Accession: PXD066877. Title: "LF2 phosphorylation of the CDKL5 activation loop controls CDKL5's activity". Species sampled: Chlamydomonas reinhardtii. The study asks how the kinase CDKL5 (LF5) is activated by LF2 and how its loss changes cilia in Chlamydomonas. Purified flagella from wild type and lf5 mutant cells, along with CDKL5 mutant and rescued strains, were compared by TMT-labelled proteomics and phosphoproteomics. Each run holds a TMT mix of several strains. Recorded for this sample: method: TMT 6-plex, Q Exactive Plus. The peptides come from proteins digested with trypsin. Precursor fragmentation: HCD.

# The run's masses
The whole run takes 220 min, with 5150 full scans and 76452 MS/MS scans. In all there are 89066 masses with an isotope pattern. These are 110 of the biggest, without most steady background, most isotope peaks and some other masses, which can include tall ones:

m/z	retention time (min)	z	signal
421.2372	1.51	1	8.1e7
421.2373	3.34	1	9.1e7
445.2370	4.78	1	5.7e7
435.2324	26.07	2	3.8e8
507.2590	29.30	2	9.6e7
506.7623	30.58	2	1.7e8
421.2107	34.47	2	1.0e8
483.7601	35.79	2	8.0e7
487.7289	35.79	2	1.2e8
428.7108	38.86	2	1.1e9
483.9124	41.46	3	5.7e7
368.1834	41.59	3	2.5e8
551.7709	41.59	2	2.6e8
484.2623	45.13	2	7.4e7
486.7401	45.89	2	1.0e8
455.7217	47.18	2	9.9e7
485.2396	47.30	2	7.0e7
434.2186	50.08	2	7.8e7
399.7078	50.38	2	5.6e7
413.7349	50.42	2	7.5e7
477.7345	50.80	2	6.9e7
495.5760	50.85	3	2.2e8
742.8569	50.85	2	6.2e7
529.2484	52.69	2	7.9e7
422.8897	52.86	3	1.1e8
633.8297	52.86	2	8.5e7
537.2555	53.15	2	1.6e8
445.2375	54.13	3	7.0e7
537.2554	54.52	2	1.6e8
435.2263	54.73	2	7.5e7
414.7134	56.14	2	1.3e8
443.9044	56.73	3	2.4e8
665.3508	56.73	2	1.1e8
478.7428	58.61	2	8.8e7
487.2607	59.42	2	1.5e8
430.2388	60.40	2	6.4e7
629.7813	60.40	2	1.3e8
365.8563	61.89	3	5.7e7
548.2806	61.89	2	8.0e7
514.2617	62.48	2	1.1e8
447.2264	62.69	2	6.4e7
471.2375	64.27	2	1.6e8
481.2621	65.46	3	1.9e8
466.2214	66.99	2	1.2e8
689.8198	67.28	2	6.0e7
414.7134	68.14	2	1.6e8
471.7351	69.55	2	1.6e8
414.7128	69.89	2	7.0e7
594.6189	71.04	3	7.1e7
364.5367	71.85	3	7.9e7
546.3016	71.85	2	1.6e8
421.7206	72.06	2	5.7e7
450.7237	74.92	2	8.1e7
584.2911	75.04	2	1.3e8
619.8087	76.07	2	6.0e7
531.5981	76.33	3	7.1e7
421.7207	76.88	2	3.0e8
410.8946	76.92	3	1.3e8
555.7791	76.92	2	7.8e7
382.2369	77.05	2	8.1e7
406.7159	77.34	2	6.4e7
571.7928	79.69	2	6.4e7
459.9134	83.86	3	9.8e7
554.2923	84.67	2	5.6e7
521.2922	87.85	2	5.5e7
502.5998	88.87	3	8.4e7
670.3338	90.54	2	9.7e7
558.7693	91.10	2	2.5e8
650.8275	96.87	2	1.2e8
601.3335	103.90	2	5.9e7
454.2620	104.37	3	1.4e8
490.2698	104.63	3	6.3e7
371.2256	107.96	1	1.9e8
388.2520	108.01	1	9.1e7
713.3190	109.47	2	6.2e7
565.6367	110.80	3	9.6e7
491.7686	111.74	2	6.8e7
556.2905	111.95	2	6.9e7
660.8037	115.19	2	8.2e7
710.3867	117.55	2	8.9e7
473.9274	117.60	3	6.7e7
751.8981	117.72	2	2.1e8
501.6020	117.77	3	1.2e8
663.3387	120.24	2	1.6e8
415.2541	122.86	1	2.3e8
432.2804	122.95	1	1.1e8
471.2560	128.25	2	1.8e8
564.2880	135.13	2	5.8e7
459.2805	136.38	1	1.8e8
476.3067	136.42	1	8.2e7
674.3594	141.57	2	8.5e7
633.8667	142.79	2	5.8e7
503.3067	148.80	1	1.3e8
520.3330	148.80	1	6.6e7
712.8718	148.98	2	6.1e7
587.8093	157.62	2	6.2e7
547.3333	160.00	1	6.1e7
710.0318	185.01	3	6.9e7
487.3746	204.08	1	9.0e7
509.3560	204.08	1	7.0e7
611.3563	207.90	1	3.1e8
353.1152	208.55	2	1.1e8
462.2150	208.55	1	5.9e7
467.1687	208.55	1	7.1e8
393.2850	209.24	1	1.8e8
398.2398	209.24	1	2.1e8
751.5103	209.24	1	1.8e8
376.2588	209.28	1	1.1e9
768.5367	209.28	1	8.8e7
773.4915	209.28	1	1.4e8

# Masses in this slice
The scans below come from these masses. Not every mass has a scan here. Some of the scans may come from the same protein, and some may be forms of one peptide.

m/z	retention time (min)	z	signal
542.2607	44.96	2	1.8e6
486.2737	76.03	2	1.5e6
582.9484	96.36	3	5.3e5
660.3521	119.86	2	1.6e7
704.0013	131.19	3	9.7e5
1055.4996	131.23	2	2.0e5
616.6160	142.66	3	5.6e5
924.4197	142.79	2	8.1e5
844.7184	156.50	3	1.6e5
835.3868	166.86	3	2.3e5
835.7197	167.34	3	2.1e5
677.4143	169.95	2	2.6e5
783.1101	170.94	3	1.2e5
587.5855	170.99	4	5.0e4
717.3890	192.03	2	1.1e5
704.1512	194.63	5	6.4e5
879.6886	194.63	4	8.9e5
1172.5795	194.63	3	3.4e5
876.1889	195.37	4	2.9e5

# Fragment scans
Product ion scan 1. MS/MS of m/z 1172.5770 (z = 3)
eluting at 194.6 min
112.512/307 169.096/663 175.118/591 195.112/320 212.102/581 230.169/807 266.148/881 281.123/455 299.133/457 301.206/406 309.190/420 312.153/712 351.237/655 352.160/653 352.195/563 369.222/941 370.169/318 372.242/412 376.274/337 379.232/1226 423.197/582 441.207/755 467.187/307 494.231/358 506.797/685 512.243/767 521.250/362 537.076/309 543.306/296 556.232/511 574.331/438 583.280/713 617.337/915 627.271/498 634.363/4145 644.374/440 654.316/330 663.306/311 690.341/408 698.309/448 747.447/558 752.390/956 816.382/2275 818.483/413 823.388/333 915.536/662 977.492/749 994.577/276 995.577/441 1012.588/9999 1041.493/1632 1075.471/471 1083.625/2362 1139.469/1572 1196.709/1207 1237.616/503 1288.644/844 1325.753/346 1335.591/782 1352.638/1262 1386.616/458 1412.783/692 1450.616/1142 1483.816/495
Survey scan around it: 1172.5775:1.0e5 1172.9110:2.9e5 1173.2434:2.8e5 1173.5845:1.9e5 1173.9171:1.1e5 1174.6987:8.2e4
Fragment annotation:
* 175.118 = y1
* 369.222 = y3
* 634.363 = y6
* 747.447 = y7
* 818.483 = y8
* 915.536 = y9
* 1012.588 = y10
* 506.797 = y10 2+
* 1083.625 = y11
* 1196.709 = y12
* 1325.753 = y13
* 1412.783 = y14
* 1483.816 = y15
* 301.206 = b1
* 372.242 = b2
* 543.306 = b5
* 690.341 = b6
* 1139.469 = b10
* 1335.591 = b12
* 1450.616 = b13
* 352.195 = y3-NH3
* 617.337 = y6-NH3
* 816.382 = b8-H3PO4
* 1041.493 = b10-H3PO4
* 1075.471 = b10-CH4SO
* 1237.616 = b12-H3PO4
* 1352.638 = b13-H3PO4
* 1386.616 = b13-CH4SO
* 169.096 = int(AP)
* 195.112 = int(PP)
* 212.102 = int(PGG)
* 266.148 = int(APP)
* 299.133 = int(PGGS)
* 312.153 = int(PVD)
* 370.169 = int(PGGSA)
* 379.232 = int(LAPP)
* 441.207 = int(PGGSAA)
* 230.169 = whole tag
Putative IDs: {"[+229.1629]-AAGGGM[+15.9949]GS[+79.9663]PQPVDPGGSAAAAASELAPPALPPAPPR": "99%"}
From: Abnormal spindle-like microcephaly-associated protein ASH domain-containing protein (CHLRE_07g354551v5, A0A2K3DLJ2)

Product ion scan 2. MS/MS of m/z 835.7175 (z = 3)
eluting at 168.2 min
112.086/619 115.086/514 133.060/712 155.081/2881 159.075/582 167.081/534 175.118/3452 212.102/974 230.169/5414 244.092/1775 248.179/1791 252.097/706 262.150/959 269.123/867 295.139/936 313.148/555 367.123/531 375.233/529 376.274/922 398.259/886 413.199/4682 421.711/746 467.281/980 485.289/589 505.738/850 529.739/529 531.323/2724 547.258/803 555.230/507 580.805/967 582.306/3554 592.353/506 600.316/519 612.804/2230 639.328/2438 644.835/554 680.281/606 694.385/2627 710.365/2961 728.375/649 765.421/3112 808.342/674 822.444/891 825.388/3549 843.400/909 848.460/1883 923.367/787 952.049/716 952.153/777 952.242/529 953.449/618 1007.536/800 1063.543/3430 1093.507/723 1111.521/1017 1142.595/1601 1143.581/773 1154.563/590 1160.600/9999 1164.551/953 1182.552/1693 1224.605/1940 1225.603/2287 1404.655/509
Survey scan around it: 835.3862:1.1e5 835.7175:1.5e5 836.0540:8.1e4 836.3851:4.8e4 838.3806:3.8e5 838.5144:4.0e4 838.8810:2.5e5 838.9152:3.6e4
Fragment annotation:
* 175.118 = y1
* 262.150 = y2
* 375.233 = y3
* 531.323 = y5
* 694.385 = y6
* 765.421 = y7
* 1224.605 = y12
* 612.804 = y12 2+
* 398.259 = b2
* 485.289 = b3
* 600.316 = b4
* 728.375 = b6
* 843.400 = b7
* 848.460 = y8-CH4SO
* 1063.543 = y11-CH4SO
* 1160.600 = y12-CH4SO
* 580.805 = y12-CH4SO 2+
* 467.281 = b3-H2O
* 582.306 = b4-H2O
* 639.328 = b5-H2O
* 710.365 = b6-H2O
* 825.388 = b7-H2O
* 953.449 = b8-H2O
* 1111.521 = b10-H3PO4
* 1182.552 = b11-H3PO4
* 212.102 = int(PGG)
* 244.092 = int(N[+0.9840]GA)
* 313.148 = int(PGGT)
* 112.086 = Imm-R-NH3
* 230.169 = whole tag
* 1225.603 = y12 isotope
Putative IDs: {"[+229.1629]-PASN[+0.9840]GADQGT[+79.9663]APGGTM[+15.9949]AYGVLSR isolated at M+1": "80%"}
From: Abnormal spindle-like microcephaly-associated protein ASH domain-containing protein (CHLRE_07g354551v5, A0A2K3DLJ2), if the peptide is right

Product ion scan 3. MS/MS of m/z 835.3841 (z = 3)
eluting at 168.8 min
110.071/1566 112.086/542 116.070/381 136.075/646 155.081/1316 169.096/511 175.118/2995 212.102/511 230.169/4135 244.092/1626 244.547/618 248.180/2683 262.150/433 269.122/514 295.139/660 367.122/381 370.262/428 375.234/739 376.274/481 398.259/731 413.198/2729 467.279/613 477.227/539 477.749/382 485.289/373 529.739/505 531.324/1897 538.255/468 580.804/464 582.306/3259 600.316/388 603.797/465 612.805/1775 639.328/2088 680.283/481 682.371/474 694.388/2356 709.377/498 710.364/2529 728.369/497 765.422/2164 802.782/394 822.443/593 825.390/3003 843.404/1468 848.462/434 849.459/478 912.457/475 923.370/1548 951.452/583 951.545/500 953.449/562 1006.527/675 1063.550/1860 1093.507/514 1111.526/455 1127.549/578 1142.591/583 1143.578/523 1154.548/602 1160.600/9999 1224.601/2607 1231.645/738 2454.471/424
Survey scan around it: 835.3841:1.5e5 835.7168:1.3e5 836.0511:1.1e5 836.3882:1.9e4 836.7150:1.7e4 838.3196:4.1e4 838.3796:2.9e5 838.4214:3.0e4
Fragment annotation:
* 175.118 = y1
* 262.150 = y2
* 375.234 = y3
* 531.324 = y5
* 694.388 = y6
* 765.422 = y7
* 912.457 = y8
* 1127.549 = y11
* 1224.601 = y12
* 612.805 = y12 2+
* 398.259 = b2
* 485.289 = b3
* 600.316 = b4
* 728.369 = b6
* 843.404 = b7
* 848.462 = y8-CH4SO
* 1006.527 = y10-CH4SO
* 1063.550 = y11-CH4SO
* 1160.600 = y12-CH4SO
* 580.804 = y12-CH4SO 2+
* 603.797 = y12-H2O 2+
* 1231.645 = y13-CH4SO
* 467.279 = b3-H2O
* 582.306 = b4-H2O
* 639.328 = b5-H2O
* 710.364 = b6-H2O
* 825.390 = b7-H2O
* 953.449 = b8-H2O
* 1111.526 = b10-H3PO4
* 370.262 = a2
* 155.081 = int(PG)
* 169.096 = int(AP)
* 212.102 = int(PGG)
* 244.092 = int(DQ)
* 112.086 = Imm-R-NH3
* 136.075 = Imm-Y
* 230.169 = whole tag
Putative IDs: {"[+229.1629]-PASN[+0.9840]GADQGT[+79.9663]APGGTM[+15.9949]AYGVLSR": "90%"}
From: Abnormal spindle-like microcephaly-associated protein ASH domain-containing protein (CHLRE_07g354551v5, A0A2K3DLJ2)

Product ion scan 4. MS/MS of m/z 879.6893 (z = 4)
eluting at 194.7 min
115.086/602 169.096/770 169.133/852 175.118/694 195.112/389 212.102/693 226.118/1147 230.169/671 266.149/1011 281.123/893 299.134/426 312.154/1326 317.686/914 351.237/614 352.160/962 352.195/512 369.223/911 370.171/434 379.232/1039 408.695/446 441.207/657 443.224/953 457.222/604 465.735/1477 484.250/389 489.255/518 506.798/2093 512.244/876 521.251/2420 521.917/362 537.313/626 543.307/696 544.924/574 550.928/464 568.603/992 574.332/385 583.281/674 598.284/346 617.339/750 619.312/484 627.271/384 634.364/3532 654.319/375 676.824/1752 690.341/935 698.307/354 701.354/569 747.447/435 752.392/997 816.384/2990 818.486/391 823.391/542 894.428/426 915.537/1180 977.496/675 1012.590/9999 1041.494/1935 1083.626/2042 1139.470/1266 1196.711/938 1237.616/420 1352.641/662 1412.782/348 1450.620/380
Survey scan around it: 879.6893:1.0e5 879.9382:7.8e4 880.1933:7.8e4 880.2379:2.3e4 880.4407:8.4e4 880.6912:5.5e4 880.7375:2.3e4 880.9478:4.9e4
Same neutral mass as scan 1, in a different charge state and at about the same time. Shared peaks include that scan's y7, y8, y9, y10, y10 2+, y11, y12 and y14.
Fragment annotation:
* 175.118 = y1
* 369.223 = y3
* 537.313 = y5
* 634.364 = y6
* 317.686 = y6 2+
* 747.447 = y7
* 818.486 = y8
* 915.537 = y9
* 1012.590 = y10
* 506.798 = y10 2+
* 1083.626 = y11
* 1196.711 = y12
* 1412.782 = y14
* 543.307 = b5
* 690.341 = b6
* 1139.470 = b10
* 1450.620 = b13
* 352.195 = y3-NH3
* 617.339 = y6-NH3
* 816.384 = b8-H3PO4
* 1041.494 = b10-H3PO4
* 1237.616 = b12-H3PO4
* 1352.641 = b13-H3PO4
* 169.096 = int(AP)
* 195.112 = int(PP)
* 212.102 = int(PGG)
* 226.118 = int(PQ)
* 266.149 = int(APP)
* 299.134 = int(PGGS)
* 312.154 = int(PVD)
* 370.171 = int(PGGSA)
* 379.232 = int(LAPP)
* 441.207 = int(PGGSAA)
* 230.169 = whole tag
Putative IDs: {"[+229.1629]-AAGGGM[+15.9949]GS[+79.9663]PQPVDPGGSAAAAASELAPPALPPAPPR": "90%"}
From: Abnormal spindle-like microcephaly-associated protein ASH domain-containing protein (CHLRE_07g354551v5, A0A2K3DLJ2)

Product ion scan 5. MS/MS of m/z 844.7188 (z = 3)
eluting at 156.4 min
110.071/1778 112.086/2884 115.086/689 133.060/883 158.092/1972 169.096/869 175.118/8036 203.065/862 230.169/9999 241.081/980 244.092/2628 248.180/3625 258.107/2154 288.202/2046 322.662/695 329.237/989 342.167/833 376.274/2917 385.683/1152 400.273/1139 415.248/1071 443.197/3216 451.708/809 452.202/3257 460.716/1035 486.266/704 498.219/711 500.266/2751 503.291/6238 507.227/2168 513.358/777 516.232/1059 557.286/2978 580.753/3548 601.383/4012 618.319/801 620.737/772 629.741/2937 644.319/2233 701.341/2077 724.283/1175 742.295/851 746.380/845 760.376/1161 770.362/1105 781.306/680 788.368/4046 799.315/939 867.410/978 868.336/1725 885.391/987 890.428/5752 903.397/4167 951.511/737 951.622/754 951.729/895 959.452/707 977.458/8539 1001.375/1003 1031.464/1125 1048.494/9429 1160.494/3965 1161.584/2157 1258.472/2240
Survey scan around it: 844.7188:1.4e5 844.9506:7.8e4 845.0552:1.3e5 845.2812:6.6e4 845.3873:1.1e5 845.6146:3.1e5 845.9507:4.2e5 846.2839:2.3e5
Fragment annotation:
* 175.118 = y1
* 288.202 = y2
* 503.291 = y4
* 618.319 = y5
* 746.380 = y6
* 890.428 = y8
* 977.458 = y9
* 1048.494 = y10
* 1161.584 = y11
* 867.410 = y16 2+
* 742.295 = b6
* 799.315 = b7
* 1001.375 = b9
* 1258.472 = b11
* 158.092 = y1-NH3
* 486.266 = y4-NH3
* 959.452 = y9-H2O
* 516.232 = y10-NH3 2+
* 500.266 = b4-H3PO4
* 557.286 = b5-H3PO4
* 644.319 = b6-H3PO4
* 724.283 = b6-H2O
* 701.341 = b7-H3PO4
* 781.306 = b7-H2O
* 788.368 = b8-H3PO4
* 868.336 = b8-H2O
* 903.397 = b9-H3PO4
* 1031.464 = b10-H3PO4
* 1160.494 = b11-H3PO4
* 203.065 = int(SD)
* 244.092 = int(DQ)
* 258.107 = int(QE)
* 112.086 = Imm-R-NH3
* 230.169 = whole tag
Putative IDs: {"[+229.1629]-GSGS[+79.9663]GSGSDQELLASGSQDNTIR": "70%", "[+229.1629]-GS[+79.9663]GSGSGSDQELLASGSQDNTIR": "30%"}
The fragments leave the site open.
From: Nephrocystin 3-like N-terminal domain-containing protein (CHLRE_04g222000v5, A0A2K3DUD7)

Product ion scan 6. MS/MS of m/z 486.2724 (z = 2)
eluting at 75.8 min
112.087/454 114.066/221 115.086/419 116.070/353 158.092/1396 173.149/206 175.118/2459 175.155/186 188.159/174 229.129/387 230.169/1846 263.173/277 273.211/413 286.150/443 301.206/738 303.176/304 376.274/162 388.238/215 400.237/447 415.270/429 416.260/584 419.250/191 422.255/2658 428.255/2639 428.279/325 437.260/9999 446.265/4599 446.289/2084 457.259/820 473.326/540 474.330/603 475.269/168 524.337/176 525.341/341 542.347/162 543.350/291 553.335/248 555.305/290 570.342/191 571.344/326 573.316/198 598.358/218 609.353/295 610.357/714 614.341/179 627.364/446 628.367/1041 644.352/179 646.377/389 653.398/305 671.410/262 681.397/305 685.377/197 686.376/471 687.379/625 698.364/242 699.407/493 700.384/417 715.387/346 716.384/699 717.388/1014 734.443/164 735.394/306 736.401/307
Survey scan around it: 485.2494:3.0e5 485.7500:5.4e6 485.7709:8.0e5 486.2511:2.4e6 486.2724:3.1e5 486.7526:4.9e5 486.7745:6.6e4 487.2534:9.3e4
Fragment annotation:
* 175.118 = y1
* 475.269 = y5
* 158.092 = y1-NH3
* 229.129 = y2-NH3
* 400.237 = y4-H2O
* 457.259 = y5-H2O
* 614.341 = y6-NH3
* 685.377 = y7-NH3
* 112.087 = Imm-R-NH3
Putative IDs: {"[+42.0106]-LNARGATAR": "35%"}
From: Uncharacterized protein (CHLRE_09g388050v5, A0A2K3DDP5), if the peptide is right

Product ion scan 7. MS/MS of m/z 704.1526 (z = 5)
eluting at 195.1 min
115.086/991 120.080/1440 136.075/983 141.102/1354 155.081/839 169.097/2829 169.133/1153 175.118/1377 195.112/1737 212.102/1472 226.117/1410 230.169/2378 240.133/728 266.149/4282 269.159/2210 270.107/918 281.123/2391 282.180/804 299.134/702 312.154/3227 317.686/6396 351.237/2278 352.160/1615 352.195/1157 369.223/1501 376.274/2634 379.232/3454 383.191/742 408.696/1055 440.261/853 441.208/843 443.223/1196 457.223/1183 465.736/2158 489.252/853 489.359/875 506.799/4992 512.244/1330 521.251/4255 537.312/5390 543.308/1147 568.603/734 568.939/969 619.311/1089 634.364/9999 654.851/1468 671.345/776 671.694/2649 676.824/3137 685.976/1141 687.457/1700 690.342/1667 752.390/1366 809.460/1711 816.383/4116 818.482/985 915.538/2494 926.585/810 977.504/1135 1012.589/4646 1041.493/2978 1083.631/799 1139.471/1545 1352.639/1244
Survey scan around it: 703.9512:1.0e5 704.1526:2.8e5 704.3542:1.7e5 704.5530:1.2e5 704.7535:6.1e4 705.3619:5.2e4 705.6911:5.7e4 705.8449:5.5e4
Fragment annotation:
* 175.118 = y1
* 369.223 = y3
* 440.261 = y4
* 537.312 = y5
* 269.159 = y5 2+
* 634.364 = y6
* 317.686 = y6 2+
* 818.482 = y8
* 915.538 = y9
* 1012.589 = y10
* 506.799 = y10 2+
* 1083.631 = y11
* 543.308 = b5
* 690.342 = b6
* 1139.471 = b10
* 352.195 = y3-NH3
* 816.383 = b8-H3PO4
* 1041.493 = b10-H3PO4
* 1352.639 = b13-H3PO4
* 141.102 = int(AP-CO)
* 155.081 = int(PG)
* 169.097 = int(AP)
* 195.112 = int(PP)
* 212.102 = int(PGG)
* 226.117 = int(PQ)
* 266.149 = int(APP)
* 270.107 = int(DPG)
* 282.180 = int(LAP)
* 299.134 = int(PGGS)
* 312.154 = int(PVD)
* 379.232 = int(LAPP)
* 441.208 = int(PGGSAA)
* 230.169 = whole tag
Putative IDs: {"[+229.1629]-AAGGGM[+15.9949]GS[+79.9663]PQPVDPGGSAAAAASELAPPALPPAPPR isolated at M+1": "90%"}
From: Abnormal spindle-like microcephaly-associated protein ASH domain-containing protein (CHLRE_07g354551v5, A0A2K3DLJ2)

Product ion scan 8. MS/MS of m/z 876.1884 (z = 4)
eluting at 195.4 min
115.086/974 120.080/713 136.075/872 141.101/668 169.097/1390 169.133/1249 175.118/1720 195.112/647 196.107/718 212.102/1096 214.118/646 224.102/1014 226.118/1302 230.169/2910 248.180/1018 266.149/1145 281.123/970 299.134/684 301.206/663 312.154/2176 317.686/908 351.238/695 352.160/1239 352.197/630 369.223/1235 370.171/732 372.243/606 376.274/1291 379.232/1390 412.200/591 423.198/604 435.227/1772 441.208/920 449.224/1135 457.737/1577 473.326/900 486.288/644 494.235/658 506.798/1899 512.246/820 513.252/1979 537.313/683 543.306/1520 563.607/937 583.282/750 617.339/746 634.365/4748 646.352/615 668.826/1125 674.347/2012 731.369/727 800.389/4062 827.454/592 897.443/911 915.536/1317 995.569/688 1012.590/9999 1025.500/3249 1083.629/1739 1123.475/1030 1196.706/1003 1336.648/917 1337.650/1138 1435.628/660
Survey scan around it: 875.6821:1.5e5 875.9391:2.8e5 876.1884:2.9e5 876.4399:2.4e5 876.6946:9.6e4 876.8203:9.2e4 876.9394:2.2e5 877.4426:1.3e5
Fragment annotation:
* 175.118 = y1
* 369.223 = y3
* 537.313 = y5
* 634.365 = y6
* 317.686 = y6 2+
* 915.536 = y9
* 1012.590 = y10
* 506.798 = y10 2+
* 1083.629 = y11
* 1196.706 = y12
* 301.206 = b1
* 372.243 = b2
* 486.288 = b4
* 543.306 = b5
* 674.347 = b6
* 731.369 = b7
* 1123.475 = b10
* 352.197 = y3-NH3
* 617.339 = y6-NH3
* 995.569 = y10-NH3
* 800.389 = b8-H3PO4
* 897.443 = b9-H3PO4
* 1025.500 = b10-H3PO4
* 1336.648 = b13-H3PO4
* 646.352 = a6
* 141.101 = int(AP-CO)
* 169.097 = int(AP)
* 195.112 = int(PP)
* 212.102 = int(PGG)
* 214.118 = int(AAA)
* 226.118 = int(PQ)
* 266.149 = int(APP)
* 299.134 = int(PGGS)
* 312.154 = int(PVD)
* 370.171 = int(PGGSA)
* 379.232 = int(LAPP)
* 441.208 = int(PGGSAA)
* 230.169 = whole tag
* 1337.650 = b13-H3PO4 isotope
Putative IDs: {"[+229.1629]-AAGGGMGS[+79.9663]PQPVDPGGSAAAAASELAPPALPPAPPR isolated at M+2": "99%"}
From: Abnormal spindle-like microcephaly-associated protein ASH domain-containing protein (CHLRE_07g354551v5, A0A2K3DLJ2)

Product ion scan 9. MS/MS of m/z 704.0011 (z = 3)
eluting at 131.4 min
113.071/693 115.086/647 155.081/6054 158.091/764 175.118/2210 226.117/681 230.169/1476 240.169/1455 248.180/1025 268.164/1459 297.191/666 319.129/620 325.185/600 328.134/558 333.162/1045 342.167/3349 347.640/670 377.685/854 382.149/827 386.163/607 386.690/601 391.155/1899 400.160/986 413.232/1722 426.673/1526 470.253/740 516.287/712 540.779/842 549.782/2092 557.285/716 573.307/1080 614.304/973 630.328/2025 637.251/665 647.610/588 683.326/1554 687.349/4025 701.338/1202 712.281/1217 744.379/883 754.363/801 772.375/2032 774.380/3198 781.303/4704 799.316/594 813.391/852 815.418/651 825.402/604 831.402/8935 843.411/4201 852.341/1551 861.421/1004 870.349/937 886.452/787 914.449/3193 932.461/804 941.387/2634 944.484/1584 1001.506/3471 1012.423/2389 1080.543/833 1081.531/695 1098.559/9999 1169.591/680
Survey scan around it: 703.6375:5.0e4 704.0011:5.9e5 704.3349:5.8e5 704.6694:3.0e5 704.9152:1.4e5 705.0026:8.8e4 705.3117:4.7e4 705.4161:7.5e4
Fragment annotation:
* 175.118 = y1
* 516.287 = y6
* 573.307 = y7
* 630.328 = y8
* 687.349 = y9
* 774.380 = y10
* 831.402 = y11
* 944.484 = y12
* 1001.506 = y13
* 1098.559 = y14
* 549.782 = y14 2+
* 1169.591 = y15
* 712.281 = b6
* 799.316 = b7
* 870.349 = b8
* 941.387 = b9
* 1012.423 = b10
* 158.091 = y1-NH3
* 813.391 = y11-H2O
* 1080.543 = y14-H2O
* 1081.531 = y14-NH3
* 540.779 = y14-H2O 2+
* 413.232 = b3-H3PO4
* 470.253 = b4-H3PO4
* 557.285 = b5-H3PO4
* 637.251 = b5-H2O
* 614.304 = b6-H3PO4
* 701.338 = b7-H3PO4
* 781.303 = b7-H2O
* 772.375 = b8-H3PO4
* 852.341 = b8-H2O
* 843.411 = b9-H3PO4
* 914.449 = b10-H3PO4
* 155.081 = int(PG)
* 226.117 = int(APG)
* 268.164 = int(PGL)
* 325.185 = int(PGLG)
* 230.169 = whole tag
Putative IDs: {"[+229.1629]-GGS[+79.9663]GSGSAAAPGLGSGGGGGGGLR": "98%"}
From: Nephrocystin 3-like N-terminal domain-containing protein (CHLRE_04g222000v5, A0A2K3DUD7)

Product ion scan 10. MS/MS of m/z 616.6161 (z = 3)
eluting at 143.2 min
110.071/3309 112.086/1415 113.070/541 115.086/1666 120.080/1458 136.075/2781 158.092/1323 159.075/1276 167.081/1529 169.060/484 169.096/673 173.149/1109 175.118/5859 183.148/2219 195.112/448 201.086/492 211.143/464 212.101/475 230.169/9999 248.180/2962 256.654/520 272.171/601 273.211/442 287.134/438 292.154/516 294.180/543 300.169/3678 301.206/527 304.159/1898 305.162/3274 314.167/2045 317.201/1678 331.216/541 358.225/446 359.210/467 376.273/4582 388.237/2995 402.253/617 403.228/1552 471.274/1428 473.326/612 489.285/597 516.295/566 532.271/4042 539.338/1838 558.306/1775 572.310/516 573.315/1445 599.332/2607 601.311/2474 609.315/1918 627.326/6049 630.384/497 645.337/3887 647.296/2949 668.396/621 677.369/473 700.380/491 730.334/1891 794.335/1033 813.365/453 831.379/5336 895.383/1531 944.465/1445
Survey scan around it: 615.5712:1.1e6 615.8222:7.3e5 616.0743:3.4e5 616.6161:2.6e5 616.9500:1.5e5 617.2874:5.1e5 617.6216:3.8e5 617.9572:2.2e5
Fragment annotation:
* 175.118 = y1
* 304.159 = y2
* 403.228 = y3
* 532.271 = y4
* 647.296 = y5
* 794.335 = y6
* 895.383 = y7
* 317.201 = b1
* 388.237 = b2
* 489.285 = b3
* 158.092 = y1-NH3
* 287.134 = y2-NH3
* 730.334 = y6-CH4SO
* 831.379 = y7-CH4SO
* 944.465 = y8-CH4SO
* 471.274 = b3-H2O
* 558.306 = b4-H2O
* 645.337 = b5-H3PO4
* 112.086 = Imm-R-NH3
* 230.169 = whole tag
Putative IDs: {"[+229.1629]-SATSS[+79.9663]PLTM[+15.9949]DEVER": "70%", "[+229.1629]-SATS[+79.9663]SPLTM[+15.9949]DEVER": "25%"}
The fragments leave the site open.
From: Voltage dependent calcium channel like 1 (CAV2, B9A0U9)

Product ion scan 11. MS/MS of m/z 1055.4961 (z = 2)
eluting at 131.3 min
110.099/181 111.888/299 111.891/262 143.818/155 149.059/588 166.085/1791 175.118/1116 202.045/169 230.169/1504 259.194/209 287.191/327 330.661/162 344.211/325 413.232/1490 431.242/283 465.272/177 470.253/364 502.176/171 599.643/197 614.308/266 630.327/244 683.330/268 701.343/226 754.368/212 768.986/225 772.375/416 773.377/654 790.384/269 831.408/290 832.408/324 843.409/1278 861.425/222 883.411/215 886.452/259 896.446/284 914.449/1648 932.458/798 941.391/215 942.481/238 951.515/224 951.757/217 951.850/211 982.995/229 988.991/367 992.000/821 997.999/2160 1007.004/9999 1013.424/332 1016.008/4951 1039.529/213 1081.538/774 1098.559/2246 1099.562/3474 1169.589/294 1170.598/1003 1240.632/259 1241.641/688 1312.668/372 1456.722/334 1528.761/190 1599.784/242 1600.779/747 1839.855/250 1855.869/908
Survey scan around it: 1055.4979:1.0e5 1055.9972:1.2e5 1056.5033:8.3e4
Same neutral mass as scan 9, at another charge and at about the same time. Shared peaks include scan 9's b9, y1, y8, y11, y14 and y15.
Fragment annotation:
* 175.118 = y1
* 630.327 = y8
* 831.408 = y11
* 1098.559 = y14
* 1169.589 = y15
* 1240.632 = y16
* 1599.784 = y21
* 287.191 = b1
* 344.211 = b2
* 941.391 = b9
* 1081.538 = y14-NH3
* 413.232 = b3-H3PO4
* 470.253 = b4-H3PO4
* 614.308 = b6-H3PO4
* 701.343 = b7-H3PO4
* 772.375 = b8-H3PO4
* 843.409 = b9-H3PO4
* 914.449 = b10-H3PO4
* 259.194 = a1
* 230.169 = whole tag
Putative IDs: {"[+229.1629]-GGS[+79.9663]GSGSAAAPGLGSGGGGGGGLR": "80%", "[+229.1629]-GGSGS[+79.9663]GSAAAPGLGSGGGGGGGLR": "10%", "[+229.1629]-GGSGSGS[+79.9663]AAAPGLGSGGGGGGGLR": "10%"}
The fragments leave the site open.
From: Nephrocystin 3-like N-terminal domain-containing protein (CHLRE_04g222000v5, A0A2K3DUD7)

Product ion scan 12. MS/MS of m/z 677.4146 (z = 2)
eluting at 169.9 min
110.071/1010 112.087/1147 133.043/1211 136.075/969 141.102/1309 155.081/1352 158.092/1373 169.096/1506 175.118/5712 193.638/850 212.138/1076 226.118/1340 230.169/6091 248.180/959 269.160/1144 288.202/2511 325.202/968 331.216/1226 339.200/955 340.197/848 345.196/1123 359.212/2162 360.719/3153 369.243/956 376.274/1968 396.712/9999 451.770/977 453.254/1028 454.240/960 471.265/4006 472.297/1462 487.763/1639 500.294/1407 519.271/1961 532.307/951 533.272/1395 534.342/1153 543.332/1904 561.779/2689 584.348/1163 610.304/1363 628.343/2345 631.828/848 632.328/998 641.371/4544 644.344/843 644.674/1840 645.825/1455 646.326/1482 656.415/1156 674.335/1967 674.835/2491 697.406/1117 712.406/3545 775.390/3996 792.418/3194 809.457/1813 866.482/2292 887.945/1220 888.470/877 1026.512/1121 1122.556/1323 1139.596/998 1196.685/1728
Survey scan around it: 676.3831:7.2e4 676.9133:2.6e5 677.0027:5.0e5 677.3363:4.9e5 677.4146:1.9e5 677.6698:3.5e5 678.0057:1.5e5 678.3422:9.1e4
Fragment annotation:
* 376.274 = y1
* 534.342 = y3
* 697.406 = y4
* 359.212 = b1
* 472.297 = b2
* 543.332 = b3
* 656.415 = b4
* 340.197 = y4-H2O 2+
* 331.216 = a1
* 136.075 = Imm-Y
* 230.169 = whole tag
Putative IDs: {"[+229.1629]-ELALYSAK[+229.1629] isolated at M+1": "80%"}
From: 14-3-3-like protein (erb14, Q7X7A7), if the peptide is right

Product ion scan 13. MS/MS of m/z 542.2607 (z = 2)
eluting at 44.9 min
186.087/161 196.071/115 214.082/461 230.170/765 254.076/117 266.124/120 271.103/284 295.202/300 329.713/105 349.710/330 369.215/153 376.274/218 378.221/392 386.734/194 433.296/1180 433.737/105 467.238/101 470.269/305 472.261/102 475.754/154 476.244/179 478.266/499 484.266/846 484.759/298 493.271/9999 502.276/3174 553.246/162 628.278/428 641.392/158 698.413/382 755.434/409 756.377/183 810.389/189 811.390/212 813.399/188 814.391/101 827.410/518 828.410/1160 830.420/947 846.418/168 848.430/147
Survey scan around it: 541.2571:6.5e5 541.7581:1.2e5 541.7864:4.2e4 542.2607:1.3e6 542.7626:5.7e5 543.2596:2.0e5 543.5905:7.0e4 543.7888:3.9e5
Fragment annotation: none made
Putative IDs: none found

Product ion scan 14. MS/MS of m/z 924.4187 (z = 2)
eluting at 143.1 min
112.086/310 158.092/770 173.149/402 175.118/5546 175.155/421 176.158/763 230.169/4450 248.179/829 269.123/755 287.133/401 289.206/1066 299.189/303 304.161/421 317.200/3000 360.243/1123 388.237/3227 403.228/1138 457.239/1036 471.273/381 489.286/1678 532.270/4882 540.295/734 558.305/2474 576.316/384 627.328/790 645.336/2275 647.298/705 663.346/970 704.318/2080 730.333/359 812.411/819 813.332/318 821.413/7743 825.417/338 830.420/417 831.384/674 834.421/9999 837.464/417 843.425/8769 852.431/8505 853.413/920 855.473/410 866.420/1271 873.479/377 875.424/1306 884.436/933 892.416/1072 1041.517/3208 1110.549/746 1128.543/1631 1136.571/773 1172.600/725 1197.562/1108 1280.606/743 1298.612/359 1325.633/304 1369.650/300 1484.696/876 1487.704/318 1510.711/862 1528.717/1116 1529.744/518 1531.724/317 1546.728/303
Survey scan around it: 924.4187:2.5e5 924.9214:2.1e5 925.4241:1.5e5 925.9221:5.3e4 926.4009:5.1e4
Fragment annotation:
* 175.118 = y1
* 304.161 = y2
* 403.228 = y3
* 532.270 = y4
* 647.298 = y5
* 317.200 = b1
* 388.237 = b2
* 489.286 = b3
* 576.316 = b4
* 663.346 = b5
* 873.479 = b7
* 158.092 = y1-NH3
* 287.133 = y2-NH3
* 730.333 = y6-CH4SO
* 471.273 = b3-H2O
* 558.305 = b4-H2O
* 645.336 = b5-H2O
* 855.473 = b7-H2O
* 289.206 = a1
* 360.243 = a2
* 875.424 = precursor-H3PO4 2+
* 892.416 = precursor-CH4SO 2+
* 112.086 = Imm-R-NH3
* 230.169 = whole tag
Putative IDs: {"[+229.1629]-SATSSPLT[+79.9663]M[+15.9949]DEVER": "65%", "[+229.1629]-SATSS[+79.9663]PLTM[+15.9949]DEVER": "35%"}
The fragments leave the site open.
From: Voltage dependent calcium channel like 1 (CAV2, B9A0U9)

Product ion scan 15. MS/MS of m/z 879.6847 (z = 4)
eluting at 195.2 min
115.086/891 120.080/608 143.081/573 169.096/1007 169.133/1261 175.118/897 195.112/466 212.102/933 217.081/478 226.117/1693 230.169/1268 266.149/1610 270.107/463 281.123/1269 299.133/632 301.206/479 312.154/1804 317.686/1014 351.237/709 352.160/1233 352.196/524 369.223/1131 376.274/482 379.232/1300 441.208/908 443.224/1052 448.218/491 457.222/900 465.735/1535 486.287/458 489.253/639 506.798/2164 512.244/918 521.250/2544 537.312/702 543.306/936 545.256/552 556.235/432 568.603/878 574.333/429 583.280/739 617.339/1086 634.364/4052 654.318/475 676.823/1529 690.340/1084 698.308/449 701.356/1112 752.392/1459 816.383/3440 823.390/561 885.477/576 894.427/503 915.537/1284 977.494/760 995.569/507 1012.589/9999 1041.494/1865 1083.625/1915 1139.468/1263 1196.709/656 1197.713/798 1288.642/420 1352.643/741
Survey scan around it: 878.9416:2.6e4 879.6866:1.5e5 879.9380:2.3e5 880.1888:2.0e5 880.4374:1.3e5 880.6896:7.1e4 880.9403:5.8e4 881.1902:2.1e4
The same neutral mass as scan 1, at another charge. Recurring here: that scan's y1, y3, y6, y9, y10, y10 2+, y11 and y12.
Fragment annotation:
* 175.118 = y1
* 369.223 = y3
* 537.312 = y5
* 634.364 = y6
* 317.686 = y6 2+
* 915.537 = y9
* 1012.589 = y10
* 506.798 = y10 2+
* 1083.625 = y11
* 1196.709 = y12
* 301.206 = b1
* 486.287 = b4
* 543.306 = b5
* 690.340 = b6
* 1139.468 = b10
* 352.196 = y3-NH3
* 617.339 = y6-NH3
* 995.569 = y10-NH3
* 816.383 = b8-H3PO4
* 1041.494 = b10-H3PO4
* 1352.643 = b13-H3PO4
* 115.086 = int(AA-CO)
* 143.081 = int(AA)
* 169.096 = int(AP)
* 195.112 = int(PP)
* 212.102 = int(PGG)
* 217.081 = int(SE)
* 226.117 = int(PQ)
* 266.149 = int(APP)
* 270.107 = int(DPG)
* 299.133 = int(PGGS)
* 312.154 = int(PVD)
* 379.232 = int(LAPP)
* 441.208 = int(PGGSAA)
* 230.169 = whole tag
* 1197.713 = y12 isotope
Putative IDs: {"[+229.1629]-AAGGGM[+15.9949]GS[+79.9663]PQPVDPGGSAAAAASELAPPALPPAPPR": "90%"}
From: Abnormal spindle-like microcephaly-associated protein ASH domain-containing protein (CHLRE_07g354551v5, A0A2K3DLJ2)

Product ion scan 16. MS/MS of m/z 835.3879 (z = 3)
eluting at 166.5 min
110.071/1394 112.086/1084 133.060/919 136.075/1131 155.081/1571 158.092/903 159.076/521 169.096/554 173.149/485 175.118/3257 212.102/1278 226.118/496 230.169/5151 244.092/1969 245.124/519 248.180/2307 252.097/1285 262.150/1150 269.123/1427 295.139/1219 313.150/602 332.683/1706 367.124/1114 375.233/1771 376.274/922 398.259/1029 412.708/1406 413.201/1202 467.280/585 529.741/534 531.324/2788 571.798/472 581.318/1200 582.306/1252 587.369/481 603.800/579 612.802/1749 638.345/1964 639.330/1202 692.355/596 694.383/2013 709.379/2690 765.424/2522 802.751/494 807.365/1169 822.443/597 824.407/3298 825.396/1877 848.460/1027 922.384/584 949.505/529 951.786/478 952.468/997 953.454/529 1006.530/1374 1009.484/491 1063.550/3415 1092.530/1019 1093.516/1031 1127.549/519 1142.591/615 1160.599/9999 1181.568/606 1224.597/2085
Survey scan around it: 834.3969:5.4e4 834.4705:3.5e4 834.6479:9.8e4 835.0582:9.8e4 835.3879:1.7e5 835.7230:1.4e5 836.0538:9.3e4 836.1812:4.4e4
Fragment annotation:
* 175.118 = y1
* 262.150 = y2
* 375.233 = y3
* 531.324 = y5
* 694.383 = y6
* 765.424 = y7
* 1127.549 = y11
* 1224.597 = y12
* 612.802 = y12 2+
* 398.259 = b2
* 807.365 = b6
* 922.384 = b7
* 158.092 = y1-NH3
* 245.124 = y2-NH3
* 848.460 = y8-CH4SO
* 949.505 = y9-CH4SO
* 1006.530 = y10-CH4SO
* 1063.550 = y11-CH4SO
* 1160.599 = y12-CH4SO
* 603.800 = y12-H2O 2+
* 467.280 = b3-H3PO4
* 581.318 = b4-H3PO4
* 638.345 = b5-H3PO4
* 709.379 = b6-H3PO4
* 824.407 = b7-H3PO4
* 952.468 = b8-H3PO4
* 1009.484 = b9-H3PO4
* 1181.568 = b11-H3PO4
* 155.081 = int(PG)
* 159.076 = int(GT)
* 169.096 = int(AP)
* 212.102 = int(PGG)
* 226.118 = int(APG)
* 244.092 = int(DQ)
* 313.150 = int(PGGT)
* 112.086 = Imm-R-NH3
* 136.075 = Imm-Y
* 230.169 = whole tag
Putative IDs: {"[+229.1629]-PAS[+79.9663]NGADQGTAPGGTM[+15.9949]AYGVLSR isolated at M+1": "99%"}
From: Abnormal spindle-like microcephaly-associated protein ASH domain-containing protein (CHLRE_07g354551v5, A0A2K3DLJ2)

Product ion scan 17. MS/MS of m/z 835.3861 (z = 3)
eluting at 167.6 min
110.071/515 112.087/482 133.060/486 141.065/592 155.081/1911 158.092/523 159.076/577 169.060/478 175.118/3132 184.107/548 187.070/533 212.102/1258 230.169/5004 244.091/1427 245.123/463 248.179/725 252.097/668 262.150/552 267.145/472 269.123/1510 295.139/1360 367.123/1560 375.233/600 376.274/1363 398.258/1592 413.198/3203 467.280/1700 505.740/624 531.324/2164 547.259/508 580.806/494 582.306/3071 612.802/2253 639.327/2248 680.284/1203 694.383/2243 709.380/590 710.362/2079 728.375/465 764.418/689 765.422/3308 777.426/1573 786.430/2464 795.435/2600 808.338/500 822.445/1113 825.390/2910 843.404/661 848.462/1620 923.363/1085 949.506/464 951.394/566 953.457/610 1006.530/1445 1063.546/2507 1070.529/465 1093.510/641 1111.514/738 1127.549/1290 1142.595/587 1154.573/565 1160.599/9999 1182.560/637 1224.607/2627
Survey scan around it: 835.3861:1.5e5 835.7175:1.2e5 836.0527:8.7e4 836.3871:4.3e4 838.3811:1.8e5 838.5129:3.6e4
The same precursor as scan 3. A modification may sit on another residue here, which would move the fragments between the two sites. Recurring here: that scan's y2, y3, y5, y6, y7, y11, y12 and y12 2+.
Fragment annotation:
* 175.118 = y1
* 262.150 = y2
* 375.233 = y3
* 531.324 = y5
* 694.383 = y6
* 765.422 = y7
* 1070.529 = y10
* 1127.549 = y11
* 1224.607 = y12
* 612.802 = y12 2+
* 398.258 = b2
* 680.284 = b4
* 808.338 = b6
* 923.363 = b7
* 158.092 = y1-NH3
* 245.123 = y2-NH3
* 848.462 = y8-CH4SO
* 949.506 = y9-CH4SO
* 1006.530 = y10-CH4SO
* 1063.546 = y11-CH4SO
* 1160.599 = y12-CH4SO
* 580.806 = y12-CH4SO 2+
* 467.280 = b3-H3PO4
* 582.306 = b4-H3PO4
* 639.327 = b5-H3PO4
* 710.362 = b6-H3PO4
* 825.390 = b7-H3PO4
* 953.457 = b8-H3PO4
* 1111.514 = b10-H3PO4
* 1182.560 = b11-H3PO4
* 141.065 = int(GT-H2O)
* 155.081 = int(PG)
* 159.076 = int(GT)
* 187.070 = int(AD)
* 212.102 = int(PGG)
* 244.091 = int(DQ)
* 112.087 = Imm-R-NH3
* 230.169 = whole tag
Putative IDs: {"[+229.1629]-PAS[+79.9663]N[+0.9840]GADQGTAPGGTM[+15.9949]AYGVLSR": "90%"}
From: Abnormal spindle-like microcephaly-associated protein ASH domain-containing protein (CHLRE_07g354551v5, A0A2K3DLJ2)

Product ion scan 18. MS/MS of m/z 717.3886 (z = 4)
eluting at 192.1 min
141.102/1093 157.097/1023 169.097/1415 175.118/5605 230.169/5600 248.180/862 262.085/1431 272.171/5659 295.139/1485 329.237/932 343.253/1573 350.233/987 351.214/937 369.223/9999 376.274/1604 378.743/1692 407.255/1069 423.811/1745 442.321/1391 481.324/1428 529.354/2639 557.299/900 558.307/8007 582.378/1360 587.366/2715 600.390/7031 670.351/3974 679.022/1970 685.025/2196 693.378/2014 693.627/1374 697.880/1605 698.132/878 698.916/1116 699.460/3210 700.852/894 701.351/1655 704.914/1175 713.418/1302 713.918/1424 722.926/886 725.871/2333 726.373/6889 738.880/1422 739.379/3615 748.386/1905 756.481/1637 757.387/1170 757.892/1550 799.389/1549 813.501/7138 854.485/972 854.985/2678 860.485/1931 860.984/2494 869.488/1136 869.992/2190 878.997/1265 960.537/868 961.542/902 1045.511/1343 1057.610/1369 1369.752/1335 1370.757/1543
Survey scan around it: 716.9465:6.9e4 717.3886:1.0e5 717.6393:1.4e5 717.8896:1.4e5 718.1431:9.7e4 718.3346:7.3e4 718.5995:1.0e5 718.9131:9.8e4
Fragment annotation:
* 175.118 = y1
* 272.171 = y2
* 369.223 = y3
* 343.253 = b1
* 442.321 = b2
* 529.354 = b3
* 600.390 = b4
* 699.460 = b5
* 756.481 = b6
* 813.501 = b7
* 960.537 = b8
* 351.214 = y3-H2O
* 713.418 = y14-H3PO4 2+
* 869.488 = y17-H3PO4 2+
* 582.378 = b4-H2O
* 262.085 = int(GGM[+15.9949])
* 230.169 = whole tag
* 713.918 = y14-H3PO4 2+ isotope
* 869.992 = y17-H3PO4 2+ isotope
* 961.542 = b8 isotope
Putative IDs: {"[+229.1629]-LVSAVGGM[+15.9949]APSQPALALRPAPST[+79.9663]PPR": "70%", "[+229.1629]-LVSAVGGM[+15.9949]APSQPALALRPAPS[+79.9663]TPPR": "20%", "[+229.1629]-LVSAVGGM[+15.9949]APS[+79.9663]QPALALRPAPSTPPR": "5%"}
The fragments leave the site open.
From: Abnormal spindle-like microcephaly-associated protein ASH domain-containing protein (CHLRE_07g354551v5, A0A2K3DLJ2)

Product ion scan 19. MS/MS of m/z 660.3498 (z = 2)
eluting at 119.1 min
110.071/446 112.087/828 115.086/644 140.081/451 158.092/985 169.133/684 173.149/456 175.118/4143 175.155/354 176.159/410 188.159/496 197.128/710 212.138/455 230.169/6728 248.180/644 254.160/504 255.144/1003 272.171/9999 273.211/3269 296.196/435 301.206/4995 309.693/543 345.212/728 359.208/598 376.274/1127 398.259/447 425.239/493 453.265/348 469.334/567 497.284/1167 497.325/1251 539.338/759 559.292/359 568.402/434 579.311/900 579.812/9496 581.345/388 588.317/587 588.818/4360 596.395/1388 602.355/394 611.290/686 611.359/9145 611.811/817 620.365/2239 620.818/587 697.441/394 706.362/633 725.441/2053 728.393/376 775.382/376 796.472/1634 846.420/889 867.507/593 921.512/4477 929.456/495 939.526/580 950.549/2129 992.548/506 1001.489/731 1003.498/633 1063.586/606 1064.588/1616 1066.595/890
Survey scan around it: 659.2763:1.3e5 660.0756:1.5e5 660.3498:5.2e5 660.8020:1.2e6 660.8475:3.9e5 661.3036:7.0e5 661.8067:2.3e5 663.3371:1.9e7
Fragment annotation:
* 175.118 = y1
* 272.171 = y2
* 301.206 = b1
* 398.259 = b2
* 497.325 = b3
* 596.395 = b4
* 725.441 = b5
* 796.472 = b6
* 867.507 = b7
* 158.092 = y1-NH3
* 254.160 = y2-H2O
* 255.144 = y2-NH3
* 497.284 = y5-H3PO4
* 921.512 = y9-H3PO4
* 950.549 = b8-H3PO4
* 273.211 = a1
* 469.334 = a3
* 568.402 = a4
* 697.441 = a5
* 611.359 = precursor-H3PO4 2+
* 169.133 = int(PV-CO)
* 197.128 = int(PV)
* 296.196 = int(PVV)
* 425.239 = int(PVVE)
* 112.087 = Imm-R-NH3
* 230.169 = whole tag
Putative IDs: {"[+229.1629]-APVVEAAT[+79.9663]PR": "99%"}
From: Abnormal spindle-like microcephaly-associated protein ASH domain-containing protein (CHLRE_07g354551v5, A0A2K3DLJ2)

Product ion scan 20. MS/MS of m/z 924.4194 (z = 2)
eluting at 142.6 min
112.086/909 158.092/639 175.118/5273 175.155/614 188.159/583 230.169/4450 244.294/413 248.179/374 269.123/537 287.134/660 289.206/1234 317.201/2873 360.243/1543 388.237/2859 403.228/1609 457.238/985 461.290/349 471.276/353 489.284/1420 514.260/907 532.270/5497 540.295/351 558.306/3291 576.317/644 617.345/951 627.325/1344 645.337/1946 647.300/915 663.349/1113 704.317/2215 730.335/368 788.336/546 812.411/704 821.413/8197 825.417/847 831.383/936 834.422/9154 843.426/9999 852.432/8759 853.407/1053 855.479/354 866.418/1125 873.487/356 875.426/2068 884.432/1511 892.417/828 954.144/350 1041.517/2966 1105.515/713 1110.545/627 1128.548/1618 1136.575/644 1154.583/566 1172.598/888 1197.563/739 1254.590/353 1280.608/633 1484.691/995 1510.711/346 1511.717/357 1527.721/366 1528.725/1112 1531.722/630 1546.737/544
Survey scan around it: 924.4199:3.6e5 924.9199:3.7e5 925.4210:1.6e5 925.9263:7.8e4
Fragment annotation:
* 175.118 = y1
* 403.228 = y3
* 532.270 = y4
* 647.300 = y5
* 1105.515 = y9
* 317.201 = b1
* 388.237 = b2
* 489.284 = b3
* 576.317 = b4
* 158.092 = y1-NH3
* 287.134 = y2-NH3
* 514.260 = y4-H2O
* 730.335 = y6-CH4SO
* 831.383 = y7-CH4SO
* 1041.517 = y9-CH4SO
* 471.276 = b3-H2O
* 558.306 = b4-H2O
* 645.337 = b5-H3PO4
* 855.479 = b7-H3PO4
* 289.206 = a1
* 360.243 = a2
* 461.290 = a3
* 875.426 = precursor-H3PO4 2+
* 892.417 = precursor-CH4SO 2+
* 112.086 = Imm-R-NH3
* 230.169 = whole tag
Putative IDs: {"[+229.1629]-SATSS[+79.9663]PLTM[+15.9949]DEVER": "85%", "[+229.1629]-SATSSPLT[+79.9663]M[+15.9949]DEVER": "15%"}
The fragments leave the site open.
From: Voltage dependent calcium channel like 1 (CAV2, B9A0U9)

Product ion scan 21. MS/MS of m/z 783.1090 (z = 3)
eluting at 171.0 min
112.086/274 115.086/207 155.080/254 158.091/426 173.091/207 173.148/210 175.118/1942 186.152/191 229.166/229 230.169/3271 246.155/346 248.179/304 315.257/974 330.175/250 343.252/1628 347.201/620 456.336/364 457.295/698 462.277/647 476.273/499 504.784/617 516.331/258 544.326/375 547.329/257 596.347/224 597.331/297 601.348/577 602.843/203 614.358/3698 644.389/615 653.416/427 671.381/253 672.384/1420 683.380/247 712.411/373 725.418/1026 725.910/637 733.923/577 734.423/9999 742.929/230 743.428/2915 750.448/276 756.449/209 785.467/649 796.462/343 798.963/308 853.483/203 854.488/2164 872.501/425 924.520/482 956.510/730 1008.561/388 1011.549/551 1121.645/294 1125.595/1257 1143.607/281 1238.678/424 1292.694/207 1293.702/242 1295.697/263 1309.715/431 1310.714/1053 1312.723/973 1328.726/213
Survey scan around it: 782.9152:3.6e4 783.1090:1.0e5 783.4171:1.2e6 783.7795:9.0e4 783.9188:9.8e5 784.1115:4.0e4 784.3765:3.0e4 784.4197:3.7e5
Fragment annotation:
* 175.118 = y1
* 671.381 = y6
* 956.510 = y9
* 798.963 = y13 2+
* 343.252 = b1
* 456.336 = b2
* 158.091 = y1-NH3
* 653.416 = b4-H3PO4
* 315.257 = a1
* 112.086 = Imm-R-NH3
* 230.169 = whole tag
Putative IDs: {"[+229.1629]-LLQS[+79.9663]PVSK[+229.1629]PSTPTAVQR": "90%"}
From: Nephrocystin 3-like N-terminal domain-containing protein (CHLRE_04g222000v5, A0A2K3DUD7)

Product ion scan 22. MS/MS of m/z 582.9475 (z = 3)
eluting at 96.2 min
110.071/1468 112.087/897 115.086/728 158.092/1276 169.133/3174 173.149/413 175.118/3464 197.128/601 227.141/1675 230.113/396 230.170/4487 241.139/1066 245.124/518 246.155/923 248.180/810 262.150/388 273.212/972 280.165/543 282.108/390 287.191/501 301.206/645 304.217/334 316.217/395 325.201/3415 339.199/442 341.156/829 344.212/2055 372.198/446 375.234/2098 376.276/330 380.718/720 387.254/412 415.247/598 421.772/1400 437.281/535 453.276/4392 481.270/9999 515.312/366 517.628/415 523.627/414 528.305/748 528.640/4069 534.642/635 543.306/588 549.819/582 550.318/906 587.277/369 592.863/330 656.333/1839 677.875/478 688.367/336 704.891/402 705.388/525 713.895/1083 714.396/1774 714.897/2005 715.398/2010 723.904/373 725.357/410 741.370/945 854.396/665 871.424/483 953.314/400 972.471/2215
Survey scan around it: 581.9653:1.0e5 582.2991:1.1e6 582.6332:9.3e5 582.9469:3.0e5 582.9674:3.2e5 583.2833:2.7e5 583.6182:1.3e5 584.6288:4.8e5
Fragment annotation:
* 175.118 = y1
* 262.150 = y2
* 375.234 = y3
* 287.191 = b1
* 344.212 = b2
* 481.270 = b3
* 241.139 = b3 2+
* 339.199 = b5 2+
* 158.092 = y1-NH3
* 245.124 = y2-NH3
* 656.333 = y6-H3PO4
* 871.424 = y8-H3PO4
* 972.471 = y9-H3PO4
* 380.718 = b6-H2O 2+
* 316.217 = a2
* 453.276 = a3
* 169.133 = int(PV-CO)
* 197.128 = int(PV)
* 230.113 = int(TQ)
* 110.071 = Imm-H
* 112.087 = Imm-R-NH3
* 230.170 = whole tag
Putative IDs: {"[+229.1629]-GGHPVTQSPS[+79.9663]DLSR": "55%", "[+229.1629]-GGHPVTQS[+79.9663]PSDLSR": "30%", "[+229.1629]-GGHPVT[+79.9663]QSPSDLSR": "5%"}
The fragments leave the site open.
From: Voltage dependent calcium channel like 1 (CAV2, B9A0U9)

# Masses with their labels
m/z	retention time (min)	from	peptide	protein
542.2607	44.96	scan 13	no label	-
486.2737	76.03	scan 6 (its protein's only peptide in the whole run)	[+42.0106]-LNARGATAR (only a guess)	Uncharacterized protein (A0A2K3DDP5), if the peptide is right (rests on one peptide)
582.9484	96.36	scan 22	[+229.1629]-GGHPVTQSPS[+79.9663]DLSR (site uncertain)	CAV2
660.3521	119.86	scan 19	[+229.1629]-APVVEAAT[+79.9663]PR	Abnormal spindle-like microcephaly-associated protein ASH domain-containing protein (A0A2K3DLJ2)
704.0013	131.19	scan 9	[+229.1629]-GGS[+79.9663]GSGSAAAPGLGSGGGGGGGLR	Nephrocystin 3-like N-terminal domain-containing protein (A0A2K3DUD7)
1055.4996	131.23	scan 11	[+229.1629]-GGS[+79.9663]GSGSAAAPGLGSGGGGGGGLR (site uncertain)	Nephrocystin 3-like N-terminal domain-containing protein (A0A2K3DUD7)
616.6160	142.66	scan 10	[+229.1629]-SATSS[+79.9663]PLTM[+15.9949]DEVER (site uncertain)	CAV2
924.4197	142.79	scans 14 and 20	[+229.1629]-SATSS[+79.9663]PLTM[+15.9949]DEVER (site uncertain)	CAV2
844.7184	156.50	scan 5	[+229.1629]-GSGS[+79.9663]GSGSDQELLASGSQDNTIR (site uncertain)	Nephrocystin 3-like N-terminal domain-containing protein (A0A2K3DUD7)
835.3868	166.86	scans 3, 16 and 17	[+229.1629]-PAS[+79.9663]NGADQGTAPGGTM[+15.9949]AYGVLSR isolated at M+1	Abnormal spindle-like microcephaly-associated protein ASH domain-containing protein (A0A2K3DLJ2)
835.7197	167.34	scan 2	[+229.1629]-PASN[+0.9840]GADQGT[+79.9663]APGGTM[+15.9949]AYGVLSR isolated at M+1 (uncertain)	Abnormal spindle-like microcephaly-associated protein ASH domain-containing protein (A0A2K3DLJ2), if the peptide is right
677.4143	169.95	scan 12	[+229.1629]-ELALYSAK[+229.1629] isolated at M+1 (uncertain)	erb14, if the peptide is right
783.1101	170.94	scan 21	[+229.1629]-LLQS[+79.9663]PVSK[+229.1629]PSTPTAVQR	Nephrocystin 3-like N-terminal domain-containing protein (A0A2K3DUD7)
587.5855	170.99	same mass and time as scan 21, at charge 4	[+229.1629]-LLQS[+79.9663]PVSK[+229.1629]PSTPTAVQR	Nephrocystin 3-like N-terminal domain-containing protein (A0A2K3DUD7)
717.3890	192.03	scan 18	[+229.1629]-LVSAVGGM[+15.9949]APSQPALALRPAPST[+79.9663]PPR (site uncertain)	Abnormal spindle-like microcephaly-associated protein ASH domain-containing protein (A0A2K3DLJ2)
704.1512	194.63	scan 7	[+229.1629]-AAGGGM[+15.9949]GS[+79.9663]PQPVDPGGSAAAAASELAPPALPPAPPR isolated at M+1	Abnormal spindle-like microcephaly-associated protein ASH domain-containing protein (A0A2K3DLJ2)
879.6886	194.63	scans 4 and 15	[+229.1629]-AAGGGM[+15.9949]GS[+79.9663]PQPVDPGGSAAAAASELAPPALPPAPPR	Abnormal spindle-like microcephaly-associated protein ASH domain-containing protein (A0A2K3DLJ2)
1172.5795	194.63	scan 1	[+229.1629]-AAGGGM[+15.9949]GS[+79.9663]PQPVDPGGSAAAAASELAPPALPPAPPR	Abnormal spindle-like microcephaly-associated protein ASH domain-containing protein (A0A2K3DLJ2)
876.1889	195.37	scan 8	[+229.1629]-AAGGGMGS[+79.9663]PQPVDPGGSAAAAASELAPPALPPAPPR isolated at M+2	Abnormal spindle-like microcephaly-associated protein ASH domain-containing protein (A0A2K3DLJ2)

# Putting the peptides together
- Scans 1, 3, 4, 7, 8, 15, 16, 17, 18 and 19: 4 peptides of Abnormal spindle-like microcephaly-associated protein ASH domain-containing protein (CHLRE_07g354551v5, A0A2K3DLJ2). These scans cover residues 2-24, 1970-2005 and 2143-2178 of its 2257 residues. Scan 2 may belong here too.
- Scans 5, 9, 11 and 21: 3 peptides of Nephrocystin 3-like N-terminal domain-containing protein (CHLRE_04g222000v5, A0A2K3DUD7). These scans cover residues 75-91, 479-502 and 1966-1988 of its 2197 residues.
- Scans 10, 14, 20 and 22: 2 peptides of Voltage dependent calcium channel like 1 (CAV2, B9A0U9). These scans cover residues 469-482 and 1047-1060 of its 2062 residues.